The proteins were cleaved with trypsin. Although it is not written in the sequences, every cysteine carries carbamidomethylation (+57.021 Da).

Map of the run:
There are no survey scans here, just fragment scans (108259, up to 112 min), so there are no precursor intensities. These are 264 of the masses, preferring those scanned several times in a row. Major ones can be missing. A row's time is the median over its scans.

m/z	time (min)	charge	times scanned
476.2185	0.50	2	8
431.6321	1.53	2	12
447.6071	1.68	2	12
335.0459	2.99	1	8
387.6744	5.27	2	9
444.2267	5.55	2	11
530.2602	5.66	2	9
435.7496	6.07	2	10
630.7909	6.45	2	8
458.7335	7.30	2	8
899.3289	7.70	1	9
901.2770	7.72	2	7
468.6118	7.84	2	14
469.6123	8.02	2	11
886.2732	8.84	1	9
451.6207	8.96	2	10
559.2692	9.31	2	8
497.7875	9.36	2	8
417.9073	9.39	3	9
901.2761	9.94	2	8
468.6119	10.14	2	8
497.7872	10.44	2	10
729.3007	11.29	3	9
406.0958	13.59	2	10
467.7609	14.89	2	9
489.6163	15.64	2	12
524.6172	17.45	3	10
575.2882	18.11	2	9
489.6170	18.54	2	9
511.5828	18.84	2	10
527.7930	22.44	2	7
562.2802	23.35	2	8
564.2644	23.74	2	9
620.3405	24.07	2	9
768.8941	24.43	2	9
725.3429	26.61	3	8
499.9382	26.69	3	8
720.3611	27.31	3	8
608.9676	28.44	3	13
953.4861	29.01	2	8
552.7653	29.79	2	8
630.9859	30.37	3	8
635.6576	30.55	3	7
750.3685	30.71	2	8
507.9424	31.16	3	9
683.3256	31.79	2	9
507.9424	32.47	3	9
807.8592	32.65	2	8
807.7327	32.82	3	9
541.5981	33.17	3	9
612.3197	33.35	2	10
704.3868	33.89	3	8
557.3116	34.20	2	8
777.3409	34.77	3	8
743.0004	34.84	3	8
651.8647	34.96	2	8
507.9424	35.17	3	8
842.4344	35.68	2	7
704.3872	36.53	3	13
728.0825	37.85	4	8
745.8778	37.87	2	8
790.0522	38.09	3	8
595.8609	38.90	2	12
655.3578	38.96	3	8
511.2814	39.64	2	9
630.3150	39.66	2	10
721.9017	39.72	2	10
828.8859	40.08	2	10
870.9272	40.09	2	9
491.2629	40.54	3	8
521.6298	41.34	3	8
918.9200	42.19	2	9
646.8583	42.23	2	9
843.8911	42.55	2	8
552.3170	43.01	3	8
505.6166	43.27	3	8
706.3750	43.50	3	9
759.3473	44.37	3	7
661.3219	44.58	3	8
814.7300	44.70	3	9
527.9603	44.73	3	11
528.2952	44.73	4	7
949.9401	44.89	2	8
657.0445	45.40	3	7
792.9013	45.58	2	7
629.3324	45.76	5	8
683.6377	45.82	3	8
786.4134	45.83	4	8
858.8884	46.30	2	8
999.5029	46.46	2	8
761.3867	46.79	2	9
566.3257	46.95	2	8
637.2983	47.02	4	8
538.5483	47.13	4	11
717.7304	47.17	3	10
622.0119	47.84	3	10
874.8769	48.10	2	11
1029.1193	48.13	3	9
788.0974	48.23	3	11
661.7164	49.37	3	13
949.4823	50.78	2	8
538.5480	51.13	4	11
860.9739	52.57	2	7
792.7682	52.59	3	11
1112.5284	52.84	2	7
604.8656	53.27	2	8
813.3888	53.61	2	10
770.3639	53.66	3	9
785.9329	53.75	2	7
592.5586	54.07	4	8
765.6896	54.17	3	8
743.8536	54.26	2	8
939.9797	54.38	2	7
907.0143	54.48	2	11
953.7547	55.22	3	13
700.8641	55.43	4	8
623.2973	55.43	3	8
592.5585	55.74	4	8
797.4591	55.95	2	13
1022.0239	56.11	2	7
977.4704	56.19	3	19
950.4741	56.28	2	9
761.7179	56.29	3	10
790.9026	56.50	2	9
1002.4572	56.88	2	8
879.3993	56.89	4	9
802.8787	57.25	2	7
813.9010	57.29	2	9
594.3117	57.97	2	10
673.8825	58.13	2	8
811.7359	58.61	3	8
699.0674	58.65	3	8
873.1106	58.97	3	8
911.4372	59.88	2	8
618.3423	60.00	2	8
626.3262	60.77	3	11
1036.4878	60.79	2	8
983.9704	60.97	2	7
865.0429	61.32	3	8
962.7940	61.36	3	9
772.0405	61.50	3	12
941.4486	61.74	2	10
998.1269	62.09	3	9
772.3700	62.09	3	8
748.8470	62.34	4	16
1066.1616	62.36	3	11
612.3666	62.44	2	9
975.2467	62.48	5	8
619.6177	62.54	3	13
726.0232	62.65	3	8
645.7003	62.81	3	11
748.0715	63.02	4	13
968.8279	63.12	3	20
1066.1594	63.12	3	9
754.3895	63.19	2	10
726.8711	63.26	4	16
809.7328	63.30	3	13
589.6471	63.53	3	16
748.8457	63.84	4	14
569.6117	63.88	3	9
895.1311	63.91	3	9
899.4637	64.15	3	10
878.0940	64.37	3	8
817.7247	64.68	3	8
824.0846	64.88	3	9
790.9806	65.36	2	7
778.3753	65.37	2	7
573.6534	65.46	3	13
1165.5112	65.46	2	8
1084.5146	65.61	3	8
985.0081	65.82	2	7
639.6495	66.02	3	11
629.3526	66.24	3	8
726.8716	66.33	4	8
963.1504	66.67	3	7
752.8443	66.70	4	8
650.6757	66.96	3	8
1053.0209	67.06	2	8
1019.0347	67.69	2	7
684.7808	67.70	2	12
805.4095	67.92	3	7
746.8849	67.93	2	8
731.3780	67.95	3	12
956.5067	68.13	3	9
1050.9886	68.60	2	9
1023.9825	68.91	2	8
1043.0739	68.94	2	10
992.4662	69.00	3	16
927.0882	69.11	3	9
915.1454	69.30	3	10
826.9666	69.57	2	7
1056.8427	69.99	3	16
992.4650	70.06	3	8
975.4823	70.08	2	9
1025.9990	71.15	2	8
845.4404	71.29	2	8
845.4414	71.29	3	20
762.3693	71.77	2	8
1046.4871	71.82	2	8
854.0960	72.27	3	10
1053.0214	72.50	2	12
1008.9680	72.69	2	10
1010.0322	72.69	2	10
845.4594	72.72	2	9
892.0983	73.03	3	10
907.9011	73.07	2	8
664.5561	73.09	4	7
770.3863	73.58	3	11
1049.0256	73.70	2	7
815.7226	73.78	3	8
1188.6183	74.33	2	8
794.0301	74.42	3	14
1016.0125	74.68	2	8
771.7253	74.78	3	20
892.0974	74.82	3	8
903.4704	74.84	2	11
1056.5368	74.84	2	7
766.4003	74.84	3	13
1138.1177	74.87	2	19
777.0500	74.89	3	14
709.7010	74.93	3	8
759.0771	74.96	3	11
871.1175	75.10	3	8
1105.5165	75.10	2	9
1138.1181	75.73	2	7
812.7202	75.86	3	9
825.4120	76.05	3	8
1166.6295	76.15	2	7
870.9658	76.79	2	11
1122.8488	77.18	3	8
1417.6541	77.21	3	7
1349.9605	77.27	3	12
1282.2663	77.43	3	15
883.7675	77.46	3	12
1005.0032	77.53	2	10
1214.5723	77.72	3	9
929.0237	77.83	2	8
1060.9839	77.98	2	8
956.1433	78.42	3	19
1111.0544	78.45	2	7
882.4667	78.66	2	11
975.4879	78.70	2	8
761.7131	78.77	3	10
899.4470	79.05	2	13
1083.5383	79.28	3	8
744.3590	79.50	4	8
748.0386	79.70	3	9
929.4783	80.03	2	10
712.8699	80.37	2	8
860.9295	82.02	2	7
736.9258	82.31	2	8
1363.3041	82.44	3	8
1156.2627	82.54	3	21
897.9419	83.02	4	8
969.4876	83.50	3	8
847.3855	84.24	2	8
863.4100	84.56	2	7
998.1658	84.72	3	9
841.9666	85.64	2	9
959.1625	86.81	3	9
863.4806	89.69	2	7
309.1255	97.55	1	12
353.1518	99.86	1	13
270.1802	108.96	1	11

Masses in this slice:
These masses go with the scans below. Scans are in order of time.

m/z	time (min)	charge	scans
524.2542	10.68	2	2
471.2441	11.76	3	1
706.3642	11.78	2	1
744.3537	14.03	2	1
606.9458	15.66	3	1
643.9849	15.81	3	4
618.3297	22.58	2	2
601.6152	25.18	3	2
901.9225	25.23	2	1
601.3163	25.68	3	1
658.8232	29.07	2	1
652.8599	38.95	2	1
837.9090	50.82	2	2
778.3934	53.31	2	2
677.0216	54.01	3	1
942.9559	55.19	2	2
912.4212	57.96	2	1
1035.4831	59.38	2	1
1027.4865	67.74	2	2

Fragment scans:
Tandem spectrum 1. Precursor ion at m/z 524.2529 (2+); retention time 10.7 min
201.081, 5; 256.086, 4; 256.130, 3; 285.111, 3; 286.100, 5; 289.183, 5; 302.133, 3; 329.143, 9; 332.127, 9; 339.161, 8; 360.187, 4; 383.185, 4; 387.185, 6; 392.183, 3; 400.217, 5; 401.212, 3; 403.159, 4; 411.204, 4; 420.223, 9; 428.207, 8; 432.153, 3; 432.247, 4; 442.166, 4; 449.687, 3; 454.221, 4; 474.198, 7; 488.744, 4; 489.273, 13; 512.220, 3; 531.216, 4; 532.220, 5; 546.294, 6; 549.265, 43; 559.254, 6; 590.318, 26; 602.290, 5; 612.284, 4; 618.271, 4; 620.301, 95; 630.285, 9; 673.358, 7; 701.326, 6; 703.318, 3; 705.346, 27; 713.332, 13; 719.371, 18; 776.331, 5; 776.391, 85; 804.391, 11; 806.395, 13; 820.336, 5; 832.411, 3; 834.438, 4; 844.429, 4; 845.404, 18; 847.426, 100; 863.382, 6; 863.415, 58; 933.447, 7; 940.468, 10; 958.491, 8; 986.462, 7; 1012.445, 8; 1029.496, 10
Sequences that fit:
  AEAGVAEMAAK (98%)
Ion assignments: 289.183 is y3, 329.143 is b4, 332.127 is int AEM, 360.187 is y7++, 400.217 is a5, 403.159 is int AEMA, 420.223 is y4, 428.207 is b5, 488.744 is y10++, 549.265 is y5, 602.290 is y6-H2O, 620.301 is y6, 719.371 is y7, 776.391 is y8, 847.426 is y9

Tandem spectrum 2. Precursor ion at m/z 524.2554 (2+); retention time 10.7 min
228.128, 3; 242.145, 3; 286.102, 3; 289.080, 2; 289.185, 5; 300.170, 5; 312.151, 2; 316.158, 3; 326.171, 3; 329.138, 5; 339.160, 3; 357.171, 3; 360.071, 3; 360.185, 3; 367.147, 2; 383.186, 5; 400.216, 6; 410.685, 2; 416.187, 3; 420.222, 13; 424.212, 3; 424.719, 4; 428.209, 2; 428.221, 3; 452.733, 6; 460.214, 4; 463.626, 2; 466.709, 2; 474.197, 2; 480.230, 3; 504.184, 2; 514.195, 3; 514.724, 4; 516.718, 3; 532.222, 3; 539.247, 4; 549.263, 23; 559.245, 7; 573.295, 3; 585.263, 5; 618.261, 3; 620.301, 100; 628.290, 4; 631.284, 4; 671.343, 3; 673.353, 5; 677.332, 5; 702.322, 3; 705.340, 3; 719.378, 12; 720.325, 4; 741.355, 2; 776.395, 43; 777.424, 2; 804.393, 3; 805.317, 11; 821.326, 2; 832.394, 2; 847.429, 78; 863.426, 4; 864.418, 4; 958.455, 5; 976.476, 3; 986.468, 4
Same precursor as scan 1 and at about the same time. The peaks in common include scan 1's y3, y4, y5, y6, y7, y7++, y8 and y9.
Sequences that fit:
  AEAGVAEMAAK (99%)
Ion assignments: 289.185 is y3, 329.138 is b4, 357.171 is int EAGV, 360.185 is y7++, 400.216 is a5, 420.222 is y4, 424.212 is y9++, 428.209 is b5, 480.230 is y10-NH3++, 549.263 is y5, 620.301 is y6, 628.290 is b7, 719.378 is y7, 776.395 is y8, 847.429 is y9, 958.455 is y10-H2O, 976.476 is y10

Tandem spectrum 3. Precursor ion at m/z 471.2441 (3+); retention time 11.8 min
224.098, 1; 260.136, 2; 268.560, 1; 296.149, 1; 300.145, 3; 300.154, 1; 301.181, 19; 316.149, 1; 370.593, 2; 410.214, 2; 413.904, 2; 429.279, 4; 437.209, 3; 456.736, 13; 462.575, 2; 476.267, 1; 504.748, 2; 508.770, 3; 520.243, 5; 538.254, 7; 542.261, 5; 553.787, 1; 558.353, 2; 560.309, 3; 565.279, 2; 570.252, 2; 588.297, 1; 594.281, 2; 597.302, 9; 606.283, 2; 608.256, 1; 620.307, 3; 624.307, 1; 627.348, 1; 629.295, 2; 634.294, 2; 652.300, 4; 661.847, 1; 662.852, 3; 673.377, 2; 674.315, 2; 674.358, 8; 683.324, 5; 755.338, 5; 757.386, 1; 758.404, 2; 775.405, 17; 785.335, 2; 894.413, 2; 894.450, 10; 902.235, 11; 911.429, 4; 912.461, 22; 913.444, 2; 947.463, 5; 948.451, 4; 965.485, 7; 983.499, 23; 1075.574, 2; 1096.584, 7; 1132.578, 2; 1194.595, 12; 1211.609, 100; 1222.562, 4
Sequences that fit:
  SIDIAHTNMKPGK (99%)
Ion assignments: 300.154 is int DIA, 301.181 is y3, 316.149 is b3, 429.279 is y4, 437.209 is int DIAH, 456.736 is y8++, 597.302 is y11-H2O++, 624.307 is b12-H2O++, 662.852 is y12++, 674.358 is y6, 775.405 is y7, 894.450 is y8-H2O, 912.461 is y8, 965.485 is y9-H2O, 983.499 is y9, 1096.584 is y10, 1211.609 is y11

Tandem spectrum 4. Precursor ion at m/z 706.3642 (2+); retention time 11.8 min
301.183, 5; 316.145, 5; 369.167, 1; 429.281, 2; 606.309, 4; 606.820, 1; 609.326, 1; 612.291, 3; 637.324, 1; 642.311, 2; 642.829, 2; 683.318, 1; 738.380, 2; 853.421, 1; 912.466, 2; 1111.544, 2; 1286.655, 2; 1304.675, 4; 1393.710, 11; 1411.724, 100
Same neutral mass as scan 3, in a different charge state and at about the same time. The peaks in common include that scan's b3, y3, y4 and y8.
Sequences that fit:
  SIDIAHTNMKPGK (99%)
Ion assignments: 301.183 is y3, 316.145 is b3, 429.281 is y4, 606.309 is y11++, 609.326 is a6, 637.324 is b6, 738.380 is b7, 912.466 is y8, 1111.544 is b10, 1411.724 is prec

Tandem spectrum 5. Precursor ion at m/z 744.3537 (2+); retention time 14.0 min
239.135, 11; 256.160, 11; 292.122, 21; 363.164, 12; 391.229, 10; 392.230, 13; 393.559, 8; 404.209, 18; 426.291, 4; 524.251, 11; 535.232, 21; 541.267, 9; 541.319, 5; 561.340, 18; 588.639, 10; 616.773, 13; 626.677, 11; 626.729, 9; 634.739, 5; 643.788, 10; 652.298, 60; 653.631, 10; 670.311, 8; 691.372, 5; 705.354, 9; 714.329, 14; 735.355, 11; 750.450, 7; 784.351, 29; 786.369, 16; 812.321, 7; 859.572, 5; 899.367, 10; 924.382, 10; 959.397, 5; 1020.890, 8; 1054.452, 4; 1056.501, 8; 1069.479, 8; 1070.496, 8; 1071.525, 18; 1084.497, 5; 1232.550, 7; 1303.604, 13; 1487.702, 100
Sequences that fit:
  ALAYGLDNEHEQK (99%)
Ion assignments: 256.160 is b3, 404.209 is y3, 524.251 is y4-NH3, 541.267 is y4, 616.773 is y10++, 643.788 is y11-NH3++, 652.298 is y11++, 670.311 is y5, 735.355 is prec-H2O++, 784.351 is y6, 899.367 is y7, 1056.501 is a10, 1069.479 is y9, 1084.497 is b10, 1232.550 is y10, 1303.604 is y11, 1487.702 is prec

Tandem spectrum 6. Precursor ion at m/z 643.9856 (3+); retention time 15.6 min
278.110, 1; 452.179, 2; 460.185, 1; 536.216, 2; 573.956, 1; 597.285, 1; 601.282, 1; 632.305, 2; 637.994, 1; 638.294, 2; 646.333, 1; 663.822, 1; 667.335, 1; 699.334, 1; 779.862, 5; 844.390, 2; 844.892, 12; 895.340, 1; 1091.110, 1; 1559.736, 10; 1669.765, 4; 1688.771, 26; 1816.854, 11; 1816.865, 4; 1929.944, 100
Sequences that fit:
  IKEYADRVEGATYTEGK (90%)
Ion assignments: 597.285 is y5, 637.994 is prec-H2O+++, 667.335 is b12++, 844.892 is y15++, 1559.736 is y14, 1688.771 is y15, 1816.865 is y16, 1929.944 is prec

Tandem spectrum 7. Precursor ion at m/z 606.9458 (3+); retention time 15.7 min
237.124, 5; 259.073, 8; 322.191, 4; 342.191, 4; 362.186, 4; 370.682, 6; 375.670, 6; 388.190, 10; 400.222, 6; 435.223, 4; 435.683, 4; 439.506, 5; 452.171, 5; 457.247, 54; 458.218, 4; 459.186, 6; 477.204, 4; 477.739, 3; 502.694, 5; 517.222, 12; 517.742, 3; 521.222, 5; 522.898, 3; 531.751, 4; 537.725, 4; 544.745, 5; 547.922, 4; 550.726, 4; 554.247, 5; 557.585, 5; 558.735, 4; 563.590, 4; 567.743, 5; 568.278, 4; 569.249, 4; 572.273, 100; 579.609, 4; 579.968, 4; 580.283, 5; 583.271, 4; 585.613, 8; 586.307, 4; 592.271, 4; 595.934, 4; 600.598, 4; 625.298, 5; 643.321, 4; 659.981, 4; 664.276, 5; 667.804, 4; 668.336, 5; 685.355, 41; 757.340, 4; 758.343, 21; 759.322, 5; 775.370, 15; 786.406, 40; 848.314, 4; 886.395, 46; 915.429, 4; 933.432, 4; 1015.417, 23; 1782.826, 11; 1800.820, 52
Sequences that fit:
  IHAYTGDQM[+15.9949]TLDGPQR (99%)
Ion assignments: 322.191 is b3, 400.222 is y3, 457.247 is y4, 458.218 is y8-H2O++, 517.222 is b9++, 558.735 is b10-H2O++, 567.743 is b10++, 568.278 is b5-H2O, 572.273 is y5, 585.613 is prec-CH4SO+++, 586.307 is b5, 625.298 is b6-H2O, 643.321 is b6, 667.804 is y12++, 668.336 is y6-NH3, 685.355 is y6, 758.343 is b7, 786.406 is y7, 886.395 is b8, 915.429 is y8-H2O, 933.432 is y8, 1015.417 is b9-H2O

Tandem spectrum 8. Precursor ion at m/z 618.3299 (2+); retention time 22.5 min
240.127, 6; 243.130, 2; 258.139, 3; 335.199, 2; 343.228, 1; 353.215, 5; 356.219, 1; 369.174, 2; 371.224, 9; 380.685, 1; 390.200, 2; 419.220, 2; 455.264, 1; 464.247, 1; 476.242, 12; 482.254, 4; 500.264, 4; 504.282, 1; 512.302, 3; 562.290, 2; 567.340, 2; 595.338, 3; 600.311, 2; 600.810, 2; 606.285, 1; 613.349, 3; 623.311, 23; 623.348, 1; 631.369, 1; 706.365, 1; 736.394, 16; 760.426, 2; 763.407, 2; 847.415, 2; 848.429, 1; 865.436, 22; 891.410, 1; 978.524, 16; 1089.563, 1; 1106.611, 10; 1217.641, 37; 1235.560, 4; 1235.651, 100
Sequences that fit:
  EKIELKGDGPK + a sodium ion in place of a proton (+21.982 Da) (site open) (65%)
  EKEILKGDGPK and a sodium ion in place of a proton (+21.982 Da), position not fixed by the fragments (5%)
Ion assignments (best match): 343.228 is a3, 353.215 is b3-H2O, 356.219 is int IEL, 371.224 is b3, 482.254 is b4-H2O, 500.264 is b4, 595.338 is b5-H2O, 606.285 is y6-NH3, 613.349 is b5, 623.311 is y6, 736.394 is y7, 847.415 is y8-H2O, 848.429 is y8-NH3, 865.436 is y8, 978.524 is y9, 1089.563 is b10, 1106.611 is y10, 1235.651 is prec

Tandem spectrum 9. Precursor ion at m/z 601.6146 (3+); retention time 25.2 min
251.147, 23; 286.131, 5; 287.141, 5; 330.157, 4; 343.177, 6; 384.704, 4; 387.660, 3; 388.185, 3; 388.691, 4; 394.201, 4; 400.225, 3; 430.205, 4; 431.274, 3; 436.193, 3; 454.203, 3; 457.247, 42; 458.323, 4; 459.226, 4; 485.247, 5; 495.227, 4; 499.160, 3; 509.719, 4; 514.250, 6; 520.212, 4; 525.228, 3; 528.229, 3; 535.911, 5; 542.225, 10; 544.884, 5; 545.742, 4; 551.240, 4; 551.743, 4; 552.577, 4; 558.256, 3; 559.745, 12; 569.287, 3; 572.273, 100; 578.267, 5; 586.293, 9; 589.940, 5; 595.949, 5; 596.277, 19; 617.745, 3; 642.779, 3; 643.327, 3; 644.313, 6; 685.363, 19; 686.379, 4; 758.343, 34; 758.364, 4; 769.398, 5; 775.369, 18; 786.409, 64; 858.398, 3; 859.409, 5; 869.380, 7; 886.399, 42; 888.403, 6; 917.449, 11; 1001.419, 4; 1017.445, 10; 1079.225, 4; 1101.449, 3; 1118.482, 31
Compared with scan 7, this peptide measures about 15.99 Da lighter. Shared peaks include that scan's b6, b7, b8, y3, y4, y5, y6 and y7. Moved by the same mass, divided by the ion's charge: that scan's b10++ to 559.745, y8 to 917.449.
Sequences that fit:
  IHAYTGDQMTLDGPQR (99%)
Ion assignments: 251.147 is b2, 343.177 is y6++, 384.704 is y7-H2O++, 400.225 is y3, 457.247 is y4, 459.226 is y8++, 485.247 is b4, 514.250 is y9-H2O++, 551.240 is b10-NH3++, 551.743 is b10-NH3++ M+1, 559.745 is b10++, 572.273 is y5, 586.293 is b5, 595.949 is prec-NH3+++, 643.327 is b6, 685.363 is y6, 758.343 is b7, 786.409 is y7, 869.380 is b8-NH3, 886.399 is b8, 917.449 is y8, 1017.445 is b9, 1101.449 is b10-NH3, 1118.482 is b10

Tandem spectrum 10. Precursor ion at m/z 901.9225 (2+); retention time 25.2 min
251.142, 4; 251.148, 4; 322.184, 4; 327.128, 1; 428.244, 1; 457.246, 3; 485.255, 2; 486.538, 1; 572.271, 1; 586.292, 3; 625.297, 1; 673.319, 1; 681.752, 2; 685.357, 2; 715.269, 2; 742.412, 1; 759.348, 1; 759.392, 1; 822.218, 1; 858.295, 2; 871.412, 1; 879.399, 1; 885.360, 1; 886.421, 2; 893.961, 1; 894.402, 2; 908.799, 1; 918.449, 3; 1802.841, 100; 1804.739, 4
Same neutral mass as scan 9, at another charge and at about the same time. The peaks in common include that scan's b2, b5, y4, y5 and y6.
Sequences that fit:
  IHAYTGDQMTLDGPQR (90%)
Ion assignments: 251.148 is b2, 322.184 is b3, 457.246 is y4, 572.271 is y5, 586.292 is b5, 625.297 is b6-H2O, 685.357 is y6, 1802.841 is prec

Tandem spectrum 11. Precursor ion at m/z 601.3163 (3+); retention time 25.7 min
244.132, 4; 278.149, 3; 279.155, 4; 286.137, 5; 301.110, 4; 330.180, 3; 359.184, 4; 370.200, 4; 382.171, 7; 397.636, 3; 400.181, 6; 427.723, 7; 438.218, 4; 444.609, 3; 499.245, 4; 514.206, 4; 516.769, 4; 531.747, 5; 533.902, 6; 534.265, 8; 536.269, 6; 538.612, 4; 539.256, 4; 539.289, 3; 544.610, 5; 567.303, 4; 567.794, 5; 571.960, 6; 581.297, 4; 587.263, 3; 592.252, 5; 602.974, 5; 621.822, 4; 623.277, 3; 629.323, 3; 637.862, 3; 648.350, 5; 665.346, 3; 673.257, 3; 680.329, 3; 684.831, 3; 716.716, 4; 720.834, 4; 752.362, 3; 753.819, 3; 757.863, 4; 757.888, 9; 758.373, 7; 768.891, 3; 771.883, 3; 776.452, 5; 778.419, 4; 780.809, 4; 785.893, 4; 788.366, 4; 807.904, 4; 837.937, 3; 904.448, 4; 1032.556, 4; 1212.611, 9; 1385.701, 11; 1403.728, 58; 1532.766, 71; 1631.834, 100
Sequences that fit:
  AVVEGNVTKEQINAAMK (98%)
Ion assignments: 278.149 is y2, 286.137 is int VEG, 400.181 is int VEGN, 534.265 is y5, 567.303 is y10++, 665.346 is y12-NH3++, 757.888 is y14-H2O++, 758.373 is y7-NH3, 807.904 is y15-NH3++, 904.448 is y8, 1032.556 is y9, 1385.701 is y13-H2O, 1403.728 is y13, 1532.766 is y14, 1631.834 is y15

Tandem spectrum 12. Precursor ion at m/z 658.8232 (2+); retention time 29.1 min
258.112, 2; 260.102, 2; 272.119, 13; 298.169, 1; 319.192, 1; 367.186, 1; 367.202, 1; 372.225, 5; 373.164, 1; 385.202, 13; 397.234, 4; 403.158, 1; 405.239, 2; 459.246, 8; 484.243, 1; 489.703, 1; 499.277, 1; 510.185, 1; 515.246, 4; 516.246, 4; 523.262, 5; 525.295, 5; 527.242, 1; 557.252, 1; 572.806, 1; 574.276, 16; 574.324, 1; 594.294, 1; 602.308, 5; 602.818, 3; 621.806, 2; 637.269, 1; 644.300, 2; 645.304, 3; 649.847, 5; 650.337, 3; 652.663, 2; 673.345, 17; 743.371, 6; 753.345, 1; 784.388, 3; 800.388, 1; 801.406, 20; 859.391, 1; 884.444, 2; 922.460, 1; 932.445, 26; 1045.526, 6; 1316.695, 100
Sequences that fit:
  DGVIMQVDSPQK (99%)
Ion assignments: 260.102 is int MQ, 272.119 is b3, 367.202 is b4-H2O, 372.225 is y3, 385.202 is b4, 459.246 is y4, 516.246 is b5, 523.262 is y9++, 557.252 is y5-NH3, 572.806 is y10++, 574.276 is y5, 644.300 is b6, 673.345 is y6, 743.371 is b7, 784.388 is y7-NH3, 801.406 is y7, 932.445 is y8, 1045.526 is y9

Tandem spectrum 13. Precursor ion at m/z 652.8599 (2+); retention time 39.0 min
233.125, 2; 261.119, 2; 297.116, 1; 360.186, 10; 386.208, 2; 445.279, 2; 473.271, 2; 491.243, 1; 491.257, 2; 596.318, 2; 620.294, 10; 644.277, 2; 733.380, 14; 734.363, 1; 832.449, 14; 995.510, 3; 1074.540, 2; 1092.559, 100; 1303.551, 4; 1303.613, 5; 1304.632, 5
Sequences that fit:
  LVPYVIEQTSR (99%)
Ion assignments: 445.279 is a4, 473.271 is b4, 491.257 is y4, 596.318 is y10++, 620.294 is y5, 733.380 is y6, 832.449 is y7, 995.510 is y8, 1074.540 is y9-H2O, 1092.559 is y9

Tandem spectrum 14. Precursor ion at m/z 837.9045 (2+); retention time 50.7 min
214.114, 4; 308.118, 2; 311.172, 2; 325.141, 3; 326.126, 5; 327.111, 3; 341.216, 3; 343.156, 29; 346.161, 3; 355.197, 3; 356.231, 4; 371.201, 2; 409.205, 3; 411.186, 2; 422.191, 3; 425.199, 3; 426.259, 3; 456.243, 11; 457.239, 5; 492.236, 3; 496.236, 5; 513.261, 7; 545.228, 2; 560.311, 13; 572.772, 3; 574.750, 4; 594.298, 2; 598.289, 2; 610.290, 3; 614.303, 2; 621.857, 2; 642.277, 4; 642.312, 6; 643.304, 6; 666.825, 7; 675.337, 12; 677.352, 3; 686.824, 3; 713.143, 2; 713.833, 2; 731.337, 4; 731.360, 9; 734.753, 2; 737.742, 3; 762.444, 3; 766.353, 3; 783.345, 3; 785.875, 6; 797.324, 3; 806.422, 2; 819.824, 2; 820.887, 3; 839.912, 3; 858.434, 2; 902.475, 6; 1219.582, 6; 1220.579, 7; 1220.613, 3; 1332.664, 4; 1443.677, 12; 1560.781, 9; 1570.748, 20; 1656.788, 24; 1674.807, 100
Sequences that fit:
  NVELGEMNLDHIYK (99%)
Ion assignments: 343.156 is b3, 456.243 is b4, 496.236 is b5-NH3, 513.261 is b5, 560.311 is y4, 572.772 is y9-H2O++, 610.290 is y10++, 642.312 is b6, 666.825 is y11++, 675.337 is y5, 731.360 is y12++, 902.475 is y7, 1219.582 is y10, 1220.579 is y10 M+1, 1332.664 is y11, 1443.677 is y12-H2O, 1560.781 is y13, 1674.807 is prec

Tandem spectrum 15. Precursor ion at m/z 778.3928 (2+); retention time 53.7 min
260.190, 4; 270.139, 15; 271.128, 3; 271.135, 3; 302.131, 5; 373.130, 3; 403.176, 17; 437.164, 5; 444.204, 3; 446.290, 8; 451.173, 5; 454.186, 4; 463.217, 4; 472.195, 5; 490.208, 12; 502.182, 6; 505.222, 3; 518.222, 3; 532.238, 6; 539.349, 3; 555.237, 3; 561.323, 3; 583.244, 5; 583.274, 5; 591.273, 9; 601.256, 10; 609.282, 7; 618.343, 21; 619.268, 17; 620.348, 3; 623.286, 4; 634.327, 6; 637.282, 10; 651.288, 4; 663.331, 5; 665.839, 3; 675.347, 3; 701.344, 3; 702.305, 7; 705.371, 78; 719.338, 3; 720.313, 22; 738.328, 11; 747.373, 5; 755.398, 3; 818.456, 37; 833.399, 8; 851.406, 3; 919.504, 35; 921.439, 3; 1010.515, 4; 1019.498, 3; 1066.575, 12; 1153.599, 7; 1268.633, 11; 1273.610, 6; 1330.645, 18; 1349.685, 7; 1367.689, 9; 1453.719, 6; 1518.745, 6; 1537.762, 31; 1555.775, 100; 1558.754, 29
Sequences that fit:
  TSVDSFTISGDSVLK (99%)
Ion assignments: 260.190 is y2, 270.139 is b3-H2O, 302.131 is int SVD, 403.176 is b4, 446.290 is y4, 472.195 is b5-H2O, 490.208 is b5, 561.323 is y5, 609.282 is a6, 618.343 is y6, 619.268 is b6-H2O, 637.282 is b6, 675.347 is y13-H2O++, 705.371 is y7, 720.313 is b7-H2O, 738.328 is b7, 818.456 is y8, 833.399 is b8-H2O, 851.406 is b8, 919.504 is y9, 1066.575 is y10, 1153.599 is y11, 1268.633 is y12, 1349.685 is y13-H2O, 1367.689 is y13, 1555.775 is prec

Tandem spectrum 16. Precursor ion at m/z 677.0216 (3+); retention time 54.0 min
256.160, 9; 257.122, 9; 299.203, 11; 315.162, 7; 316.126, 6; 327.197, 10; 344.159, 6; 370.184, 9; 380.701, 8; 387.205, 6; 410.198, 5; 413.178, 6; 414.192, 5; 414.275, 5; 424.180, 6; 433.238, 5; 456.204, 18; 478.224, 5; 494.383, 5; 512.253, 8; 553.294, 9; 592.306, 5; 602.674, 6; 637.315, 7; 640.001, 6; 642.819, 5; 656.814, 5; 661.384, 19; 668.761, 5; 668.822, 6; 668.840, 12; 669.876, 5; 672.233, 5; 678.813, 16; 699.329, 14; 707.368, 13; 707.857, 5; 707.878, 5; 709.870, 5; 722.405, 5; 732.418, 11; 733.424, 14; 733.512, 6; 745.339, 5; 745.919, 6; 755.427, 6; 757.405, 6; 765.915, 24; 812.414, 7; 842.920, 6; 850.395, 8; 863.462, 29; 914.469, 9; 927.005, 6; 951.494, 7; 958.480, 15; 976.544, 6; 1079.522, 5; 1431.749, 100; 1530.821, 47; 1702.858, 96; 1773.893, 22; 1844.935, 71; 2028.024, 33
Sequences that fit:
  LAAAGDVPTQEIMAASDKLK (99%)
Ion assignments: 256.160 is b3, 327.197 is b4, 387.205 is int IMAA, 456.204 is int PTQE, 553.294 is y10++, 661.384 is y6, 707.368 is y13-H2O++, 707.857 is y13-NH3++, 732.418 is y7, 757.405 is y14-NH3++, 765.915 is y14++, 842.920 is y16-H2O++, 863.462 is y8, 914.469 is y18-NH3++, 958.480 is y19++, 976.544 is y9, 1431.749 is y13, 1530.821 is y14, 1702.858 is y16, 1773.893 is y17, 1844.935 is y18

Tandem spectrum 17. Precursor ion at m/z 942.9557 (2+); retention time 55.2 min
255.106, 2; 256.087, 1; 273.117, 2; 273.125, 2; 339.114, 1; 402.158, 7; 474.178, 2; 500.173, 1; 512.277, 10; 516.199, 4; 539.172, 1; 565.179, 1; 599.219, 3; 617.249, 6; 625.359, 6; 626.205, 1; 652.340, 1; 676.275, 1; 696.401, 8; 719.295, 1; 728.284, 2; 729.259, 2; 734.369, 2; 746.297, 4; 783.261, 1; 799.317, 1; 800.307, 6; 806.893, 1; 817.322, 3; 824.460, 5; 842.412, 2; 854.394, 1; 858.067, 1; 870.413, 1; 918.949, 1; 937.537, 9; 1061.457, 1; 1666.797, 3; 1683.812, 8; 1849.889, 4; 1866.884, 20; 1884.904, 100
Sequences that fit:
  NSAENTEAMLQAIEHVK (99%)
Ion assignments: 255.106 is b3-H2O, 256.087 is b3-NH3, 273.117 is b3, 402.158 is b4, 474.178 is int ENTE, 512.277 is y4, 516.199 is b5, 617.249 is b6, 625.359 is y5, 696.401 is y6, 728.284 is b7-H2O, 729.259 is b7-NH3, 746.297 is b7, 799.317 is b8-H2O, 800.307 is b8-NH3, 806.893 is y14++, 817.322 is b8, 824.460 is y7, 842.412 is y15++, 937.537 is y8, 1061.457 is b10, 1666.797 is y15-NH3, 1683.812 is y15, 1884.904 is prec

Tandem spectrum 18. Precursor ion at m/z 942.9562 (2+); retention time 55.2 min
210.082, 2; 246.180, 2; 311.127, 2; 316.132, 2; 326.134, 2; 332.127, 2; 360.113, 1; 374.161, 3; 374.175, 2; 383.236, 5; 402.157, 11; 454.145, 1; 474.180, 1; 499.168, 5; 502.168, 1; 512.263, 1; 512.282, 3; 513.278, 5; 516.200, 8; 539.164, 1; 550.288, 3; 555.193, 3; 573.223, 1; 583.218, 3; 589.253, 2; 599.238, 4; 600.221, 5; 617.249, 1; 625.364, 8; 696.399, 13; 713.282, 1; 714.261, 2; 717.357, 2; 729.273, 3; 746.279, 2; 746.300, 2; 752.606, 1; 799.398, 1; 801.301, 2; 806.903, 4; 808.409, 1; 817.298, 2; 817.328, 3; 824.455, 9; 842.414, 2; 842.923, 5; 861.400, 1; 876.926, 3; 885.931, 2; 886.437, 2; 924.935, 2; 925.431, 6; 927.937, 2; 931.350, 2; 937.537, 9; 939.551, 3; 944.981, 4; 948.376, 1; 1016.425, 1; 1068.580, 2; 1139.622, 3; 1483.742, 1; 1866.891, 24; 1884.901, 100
Same precursor as scan 17 and at about the same time. The peaks in common include scan 17's b8, y4, y5, y6, y7, y8, y14++ and y15++.
Sequences that fit:
  NSAENTEAMLQAIEHVK (99%)
Ion assignments: 246.180 is y2, 332.127 is int EAM, 383.236 is y3, 402.157 is b4, 474.180 is int ENTE, 499.168 is b5-NH3, 512.282 is y4, 516.200 is b5, 589.253 is a6, 599.238 is b6-H2O, 600.221 is b6-NH3, 617.249 is b6, 625.364 is y5, 696.399 is y6, 729.273 is b7-NH3, 746.300 is b7, 806.903 is y14++, 817.328 is b8, 824.455 is y7, 842.414 is y15++, 861.400 is b16-NH3++, 876.926 is y16-H2O++, 885.931 is y16++, 886.437 is y16++ M+1, 931.350 is b9-NH3, 937.537 is y8, 948.376 is b9, 1068.580 is y9, 1139.622 is y10, 1483.742 is y13, 1884.901 is prec

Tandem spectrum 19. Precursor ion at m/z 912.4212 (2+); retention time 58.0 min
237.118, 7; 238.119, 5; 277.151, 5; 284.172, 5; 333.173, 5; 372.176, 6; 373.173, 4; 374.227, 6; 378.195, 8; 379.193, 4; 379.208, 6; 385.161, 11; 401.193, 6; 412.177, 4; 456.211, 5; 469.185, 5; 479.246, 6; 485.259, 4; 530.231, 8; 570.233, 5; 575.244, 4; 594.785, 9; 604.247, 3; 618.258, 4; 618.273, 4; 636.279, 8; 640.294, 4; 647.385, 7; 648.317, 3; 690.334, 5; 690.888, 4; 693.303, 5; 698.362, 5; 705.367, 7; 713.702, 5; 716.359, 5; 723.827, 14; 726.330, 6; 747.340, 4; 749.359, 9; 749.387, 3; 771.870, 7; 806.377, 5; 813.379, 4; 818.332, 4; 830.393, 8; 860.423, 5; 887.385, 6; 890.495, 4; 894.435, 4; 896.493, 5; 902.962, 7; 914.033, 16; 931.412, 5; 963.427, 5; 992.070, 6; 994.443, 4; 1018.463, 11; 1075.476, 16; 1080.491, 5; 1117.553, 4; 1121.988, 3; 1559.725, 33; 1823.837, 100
Sequences that fit:
  TYLEELGGMNMMAVHK (99%)
Ion assignments: 237.118 is a2, 284.172 is y2, 372.176 is int LEE, 378.195 is b3, 485.259 is int LEEL, 594.785 is y11++, 618.273 is b5-H2O, 636.279 is b5, 716.359 is y6, 723.827 is y13++, 749.359 is b6, 771.870 is y14-NH3++, 806.377 is b7, 813.379 is y7-NH3, 830.393 is y7, 994.443 is b9, 1018.463 is y9, 1075.476 is y10, 1559.725 is y14, 1823.837 is prec

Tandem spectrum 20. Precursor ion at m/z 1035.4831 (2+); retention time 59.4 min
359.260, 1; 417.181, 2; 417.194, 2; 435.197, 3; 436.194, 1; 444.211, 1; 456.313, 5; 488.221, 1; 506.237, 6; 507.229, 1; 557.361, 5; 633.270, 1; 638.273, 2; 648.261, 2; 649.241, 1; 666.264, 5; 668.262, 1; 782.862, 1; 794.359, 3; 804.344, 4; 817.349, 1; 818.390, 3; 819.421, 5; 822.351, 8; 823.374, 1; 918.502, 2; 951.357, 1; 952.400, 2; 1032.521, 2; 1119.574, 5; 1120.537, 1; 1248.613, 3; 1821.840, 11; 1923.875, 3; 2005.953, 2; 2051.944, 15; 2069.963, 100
Sequences that fit:
  FTWACGVESNVDM[+15.9949]TPVIK (99%)
Ion assignments: 359.260 is y3, 417.194 is b3-H2O, 435.197 is b3, 456.313 is y4, 488.221 is b4-H2O, 506.237 is b4, 557.361 is y5, 638.273 is a5, 648.261 is b5-H2O, 666.264 is b5, 782.862 is y14++, 794.359 is a7, 804.344 is b7-H2O, 818.390 is y15++, 819.421 is y7, 822.351 is b7, 918.502 is y8, 1032.521 is y9, 1119.574 is y10, 1248.613 is y11, 1821.840 is y16, 1923.875 is b17

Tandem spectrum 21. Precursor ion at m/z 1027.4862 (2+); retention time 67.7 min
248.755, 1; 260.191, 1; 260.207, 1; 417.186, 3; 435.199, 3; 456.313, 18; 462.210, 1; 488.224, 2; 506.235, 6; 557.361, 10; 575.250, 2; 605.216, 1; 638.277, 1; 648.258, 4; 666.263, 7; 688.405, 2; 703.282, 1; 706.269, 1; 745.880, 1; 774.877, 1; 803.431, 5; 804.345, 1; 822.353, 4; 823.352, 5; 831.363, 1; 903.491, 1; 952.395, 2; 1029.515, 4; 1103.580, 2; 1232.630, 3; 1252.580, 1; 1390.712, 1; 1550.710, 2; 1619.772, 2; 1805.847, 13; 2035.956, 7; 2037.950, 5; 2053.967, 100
Relative to scan 20, this peptide measures about 15.99 Da lighter. Recurring here: scan 20's b3, b4, b5, b7, y4 and y5. Shifted by that mass, divided by the ion's charge: that scan's y7 to 803.431, y10 to 1103.580, y11 to 1232.630, y14++ to 774.877, y16 to 1805.847.
Sequences that fit:
  FTWACGVESNVDMTPVIK (99%)
Ion assignments: 260.191 is y2, 417.186 is b3-H2O, 435.199 is b3, 456.313 is y4, 488.224 is b4-H2O, 506.235 is b4, 557.361 is y5, 638.277 is a5, 648.258 is b5-H2O, 666.263 is b5, 688.405 is y6, 774.877 is y14++, 803.431 is y7, 804.345 is b7-H2O, 822.353 is b7, 1103.580 is y10, 1232.630 is y11, 1619.772 is y15, 1805.847 is y16, 2053.967 is prec

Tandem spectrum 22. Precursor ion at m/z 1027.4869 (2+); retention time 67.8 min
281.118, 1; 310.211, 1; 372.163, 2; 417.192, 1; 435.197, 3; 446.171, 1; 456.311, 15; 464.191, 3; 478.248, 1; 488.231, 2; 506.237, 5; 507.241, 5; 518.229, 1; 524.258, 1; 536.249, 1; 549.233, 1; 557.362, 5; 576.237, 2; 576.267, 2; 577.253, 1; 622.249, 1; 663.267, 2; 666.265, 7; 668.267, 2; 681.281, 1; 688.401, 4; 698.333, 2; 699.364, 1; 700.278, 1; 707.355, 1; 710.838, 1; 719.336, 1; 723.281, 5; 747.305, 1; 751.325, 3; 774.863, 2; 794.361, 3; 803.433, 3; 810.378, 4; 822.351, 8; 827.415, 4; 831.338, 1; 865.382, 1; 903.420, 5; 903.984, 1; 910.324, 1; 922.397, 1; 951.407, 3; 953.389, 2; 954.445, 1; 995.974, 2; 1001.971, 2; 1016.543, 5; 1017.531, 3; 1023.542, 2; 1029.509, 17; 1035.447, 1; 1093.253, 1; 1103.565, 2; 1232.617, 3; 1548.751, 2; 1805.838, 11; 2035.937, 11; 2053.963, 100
The same precursor as scan 21 and at about the same time. The peaks in common include scan 21's y4, y5, y6, y7, y10, y11, y14++ and y16.
Sequences that fit:
  FTWACGVESNVDMTPVIK (99%)
Ion assignments: 310.211 is int PVI, 417.192 is b3-H2O, 435.197 is b3, 456.311 is y4, 488.231 is b4-H2O, 506.237 is b4, 557.362 is y5, 666.265 is b5, 688.401 is y6, 723.281 is b6, 774.863 is y14++, 794.361 is a7, 803.433 is y7, 810.378 is y15++, 822.351 is b7, 903.420 is y16++, 951.407 is b8, 1016.543 is y9, 1103.565 is y10, 1232.617 is y11, 1548.751 is y14, 1805.838 is y16, 2053.963 is prec

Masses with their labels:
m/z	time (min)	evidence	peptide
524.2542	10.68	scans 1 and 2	AEAGVAEMAAK
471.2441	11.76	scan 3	SIDIAHTNMKPGK
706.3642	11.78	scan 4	SIDIAHTNMKPGK
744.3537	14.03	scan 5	ALAYGLDNEHEQK
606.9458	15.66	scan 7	IHAYTGDQM[+15.9949]TLDGPQR
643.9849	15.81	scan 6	IKEYADRVEGATYTEGK
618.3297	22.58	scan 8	EKIELKGDGPK + a sodium ion in place of a proton (+21.982 Da) (site open) (uncertain)
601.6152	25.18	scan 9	IHAYTGDQMTLDGPQR
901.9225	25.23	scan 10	IHAYTGDQMTLDGPQR
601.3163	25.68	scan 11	AVVEGNVTKEQINAAMK
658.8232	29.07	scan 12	DGVIMQVDSPQK
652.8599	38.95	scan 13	LVPYVIEQTSR
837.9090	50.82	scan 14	NVELGEMNLDHIYK
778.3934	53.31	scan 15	TSVDSFTISGDSVLK
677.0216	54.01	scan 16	LAAAGDVPTQEIMAASDKLK
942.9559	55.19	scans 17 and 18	NSAENTEAMLQAIEHVK
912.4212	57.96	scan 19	TYLEELGGMNMMAVHK
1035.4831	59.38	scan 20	FTWACGVESNVDM[+15.9949]TPVIK
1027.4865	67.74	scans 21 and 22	FTWACGVESNVDMTPVIK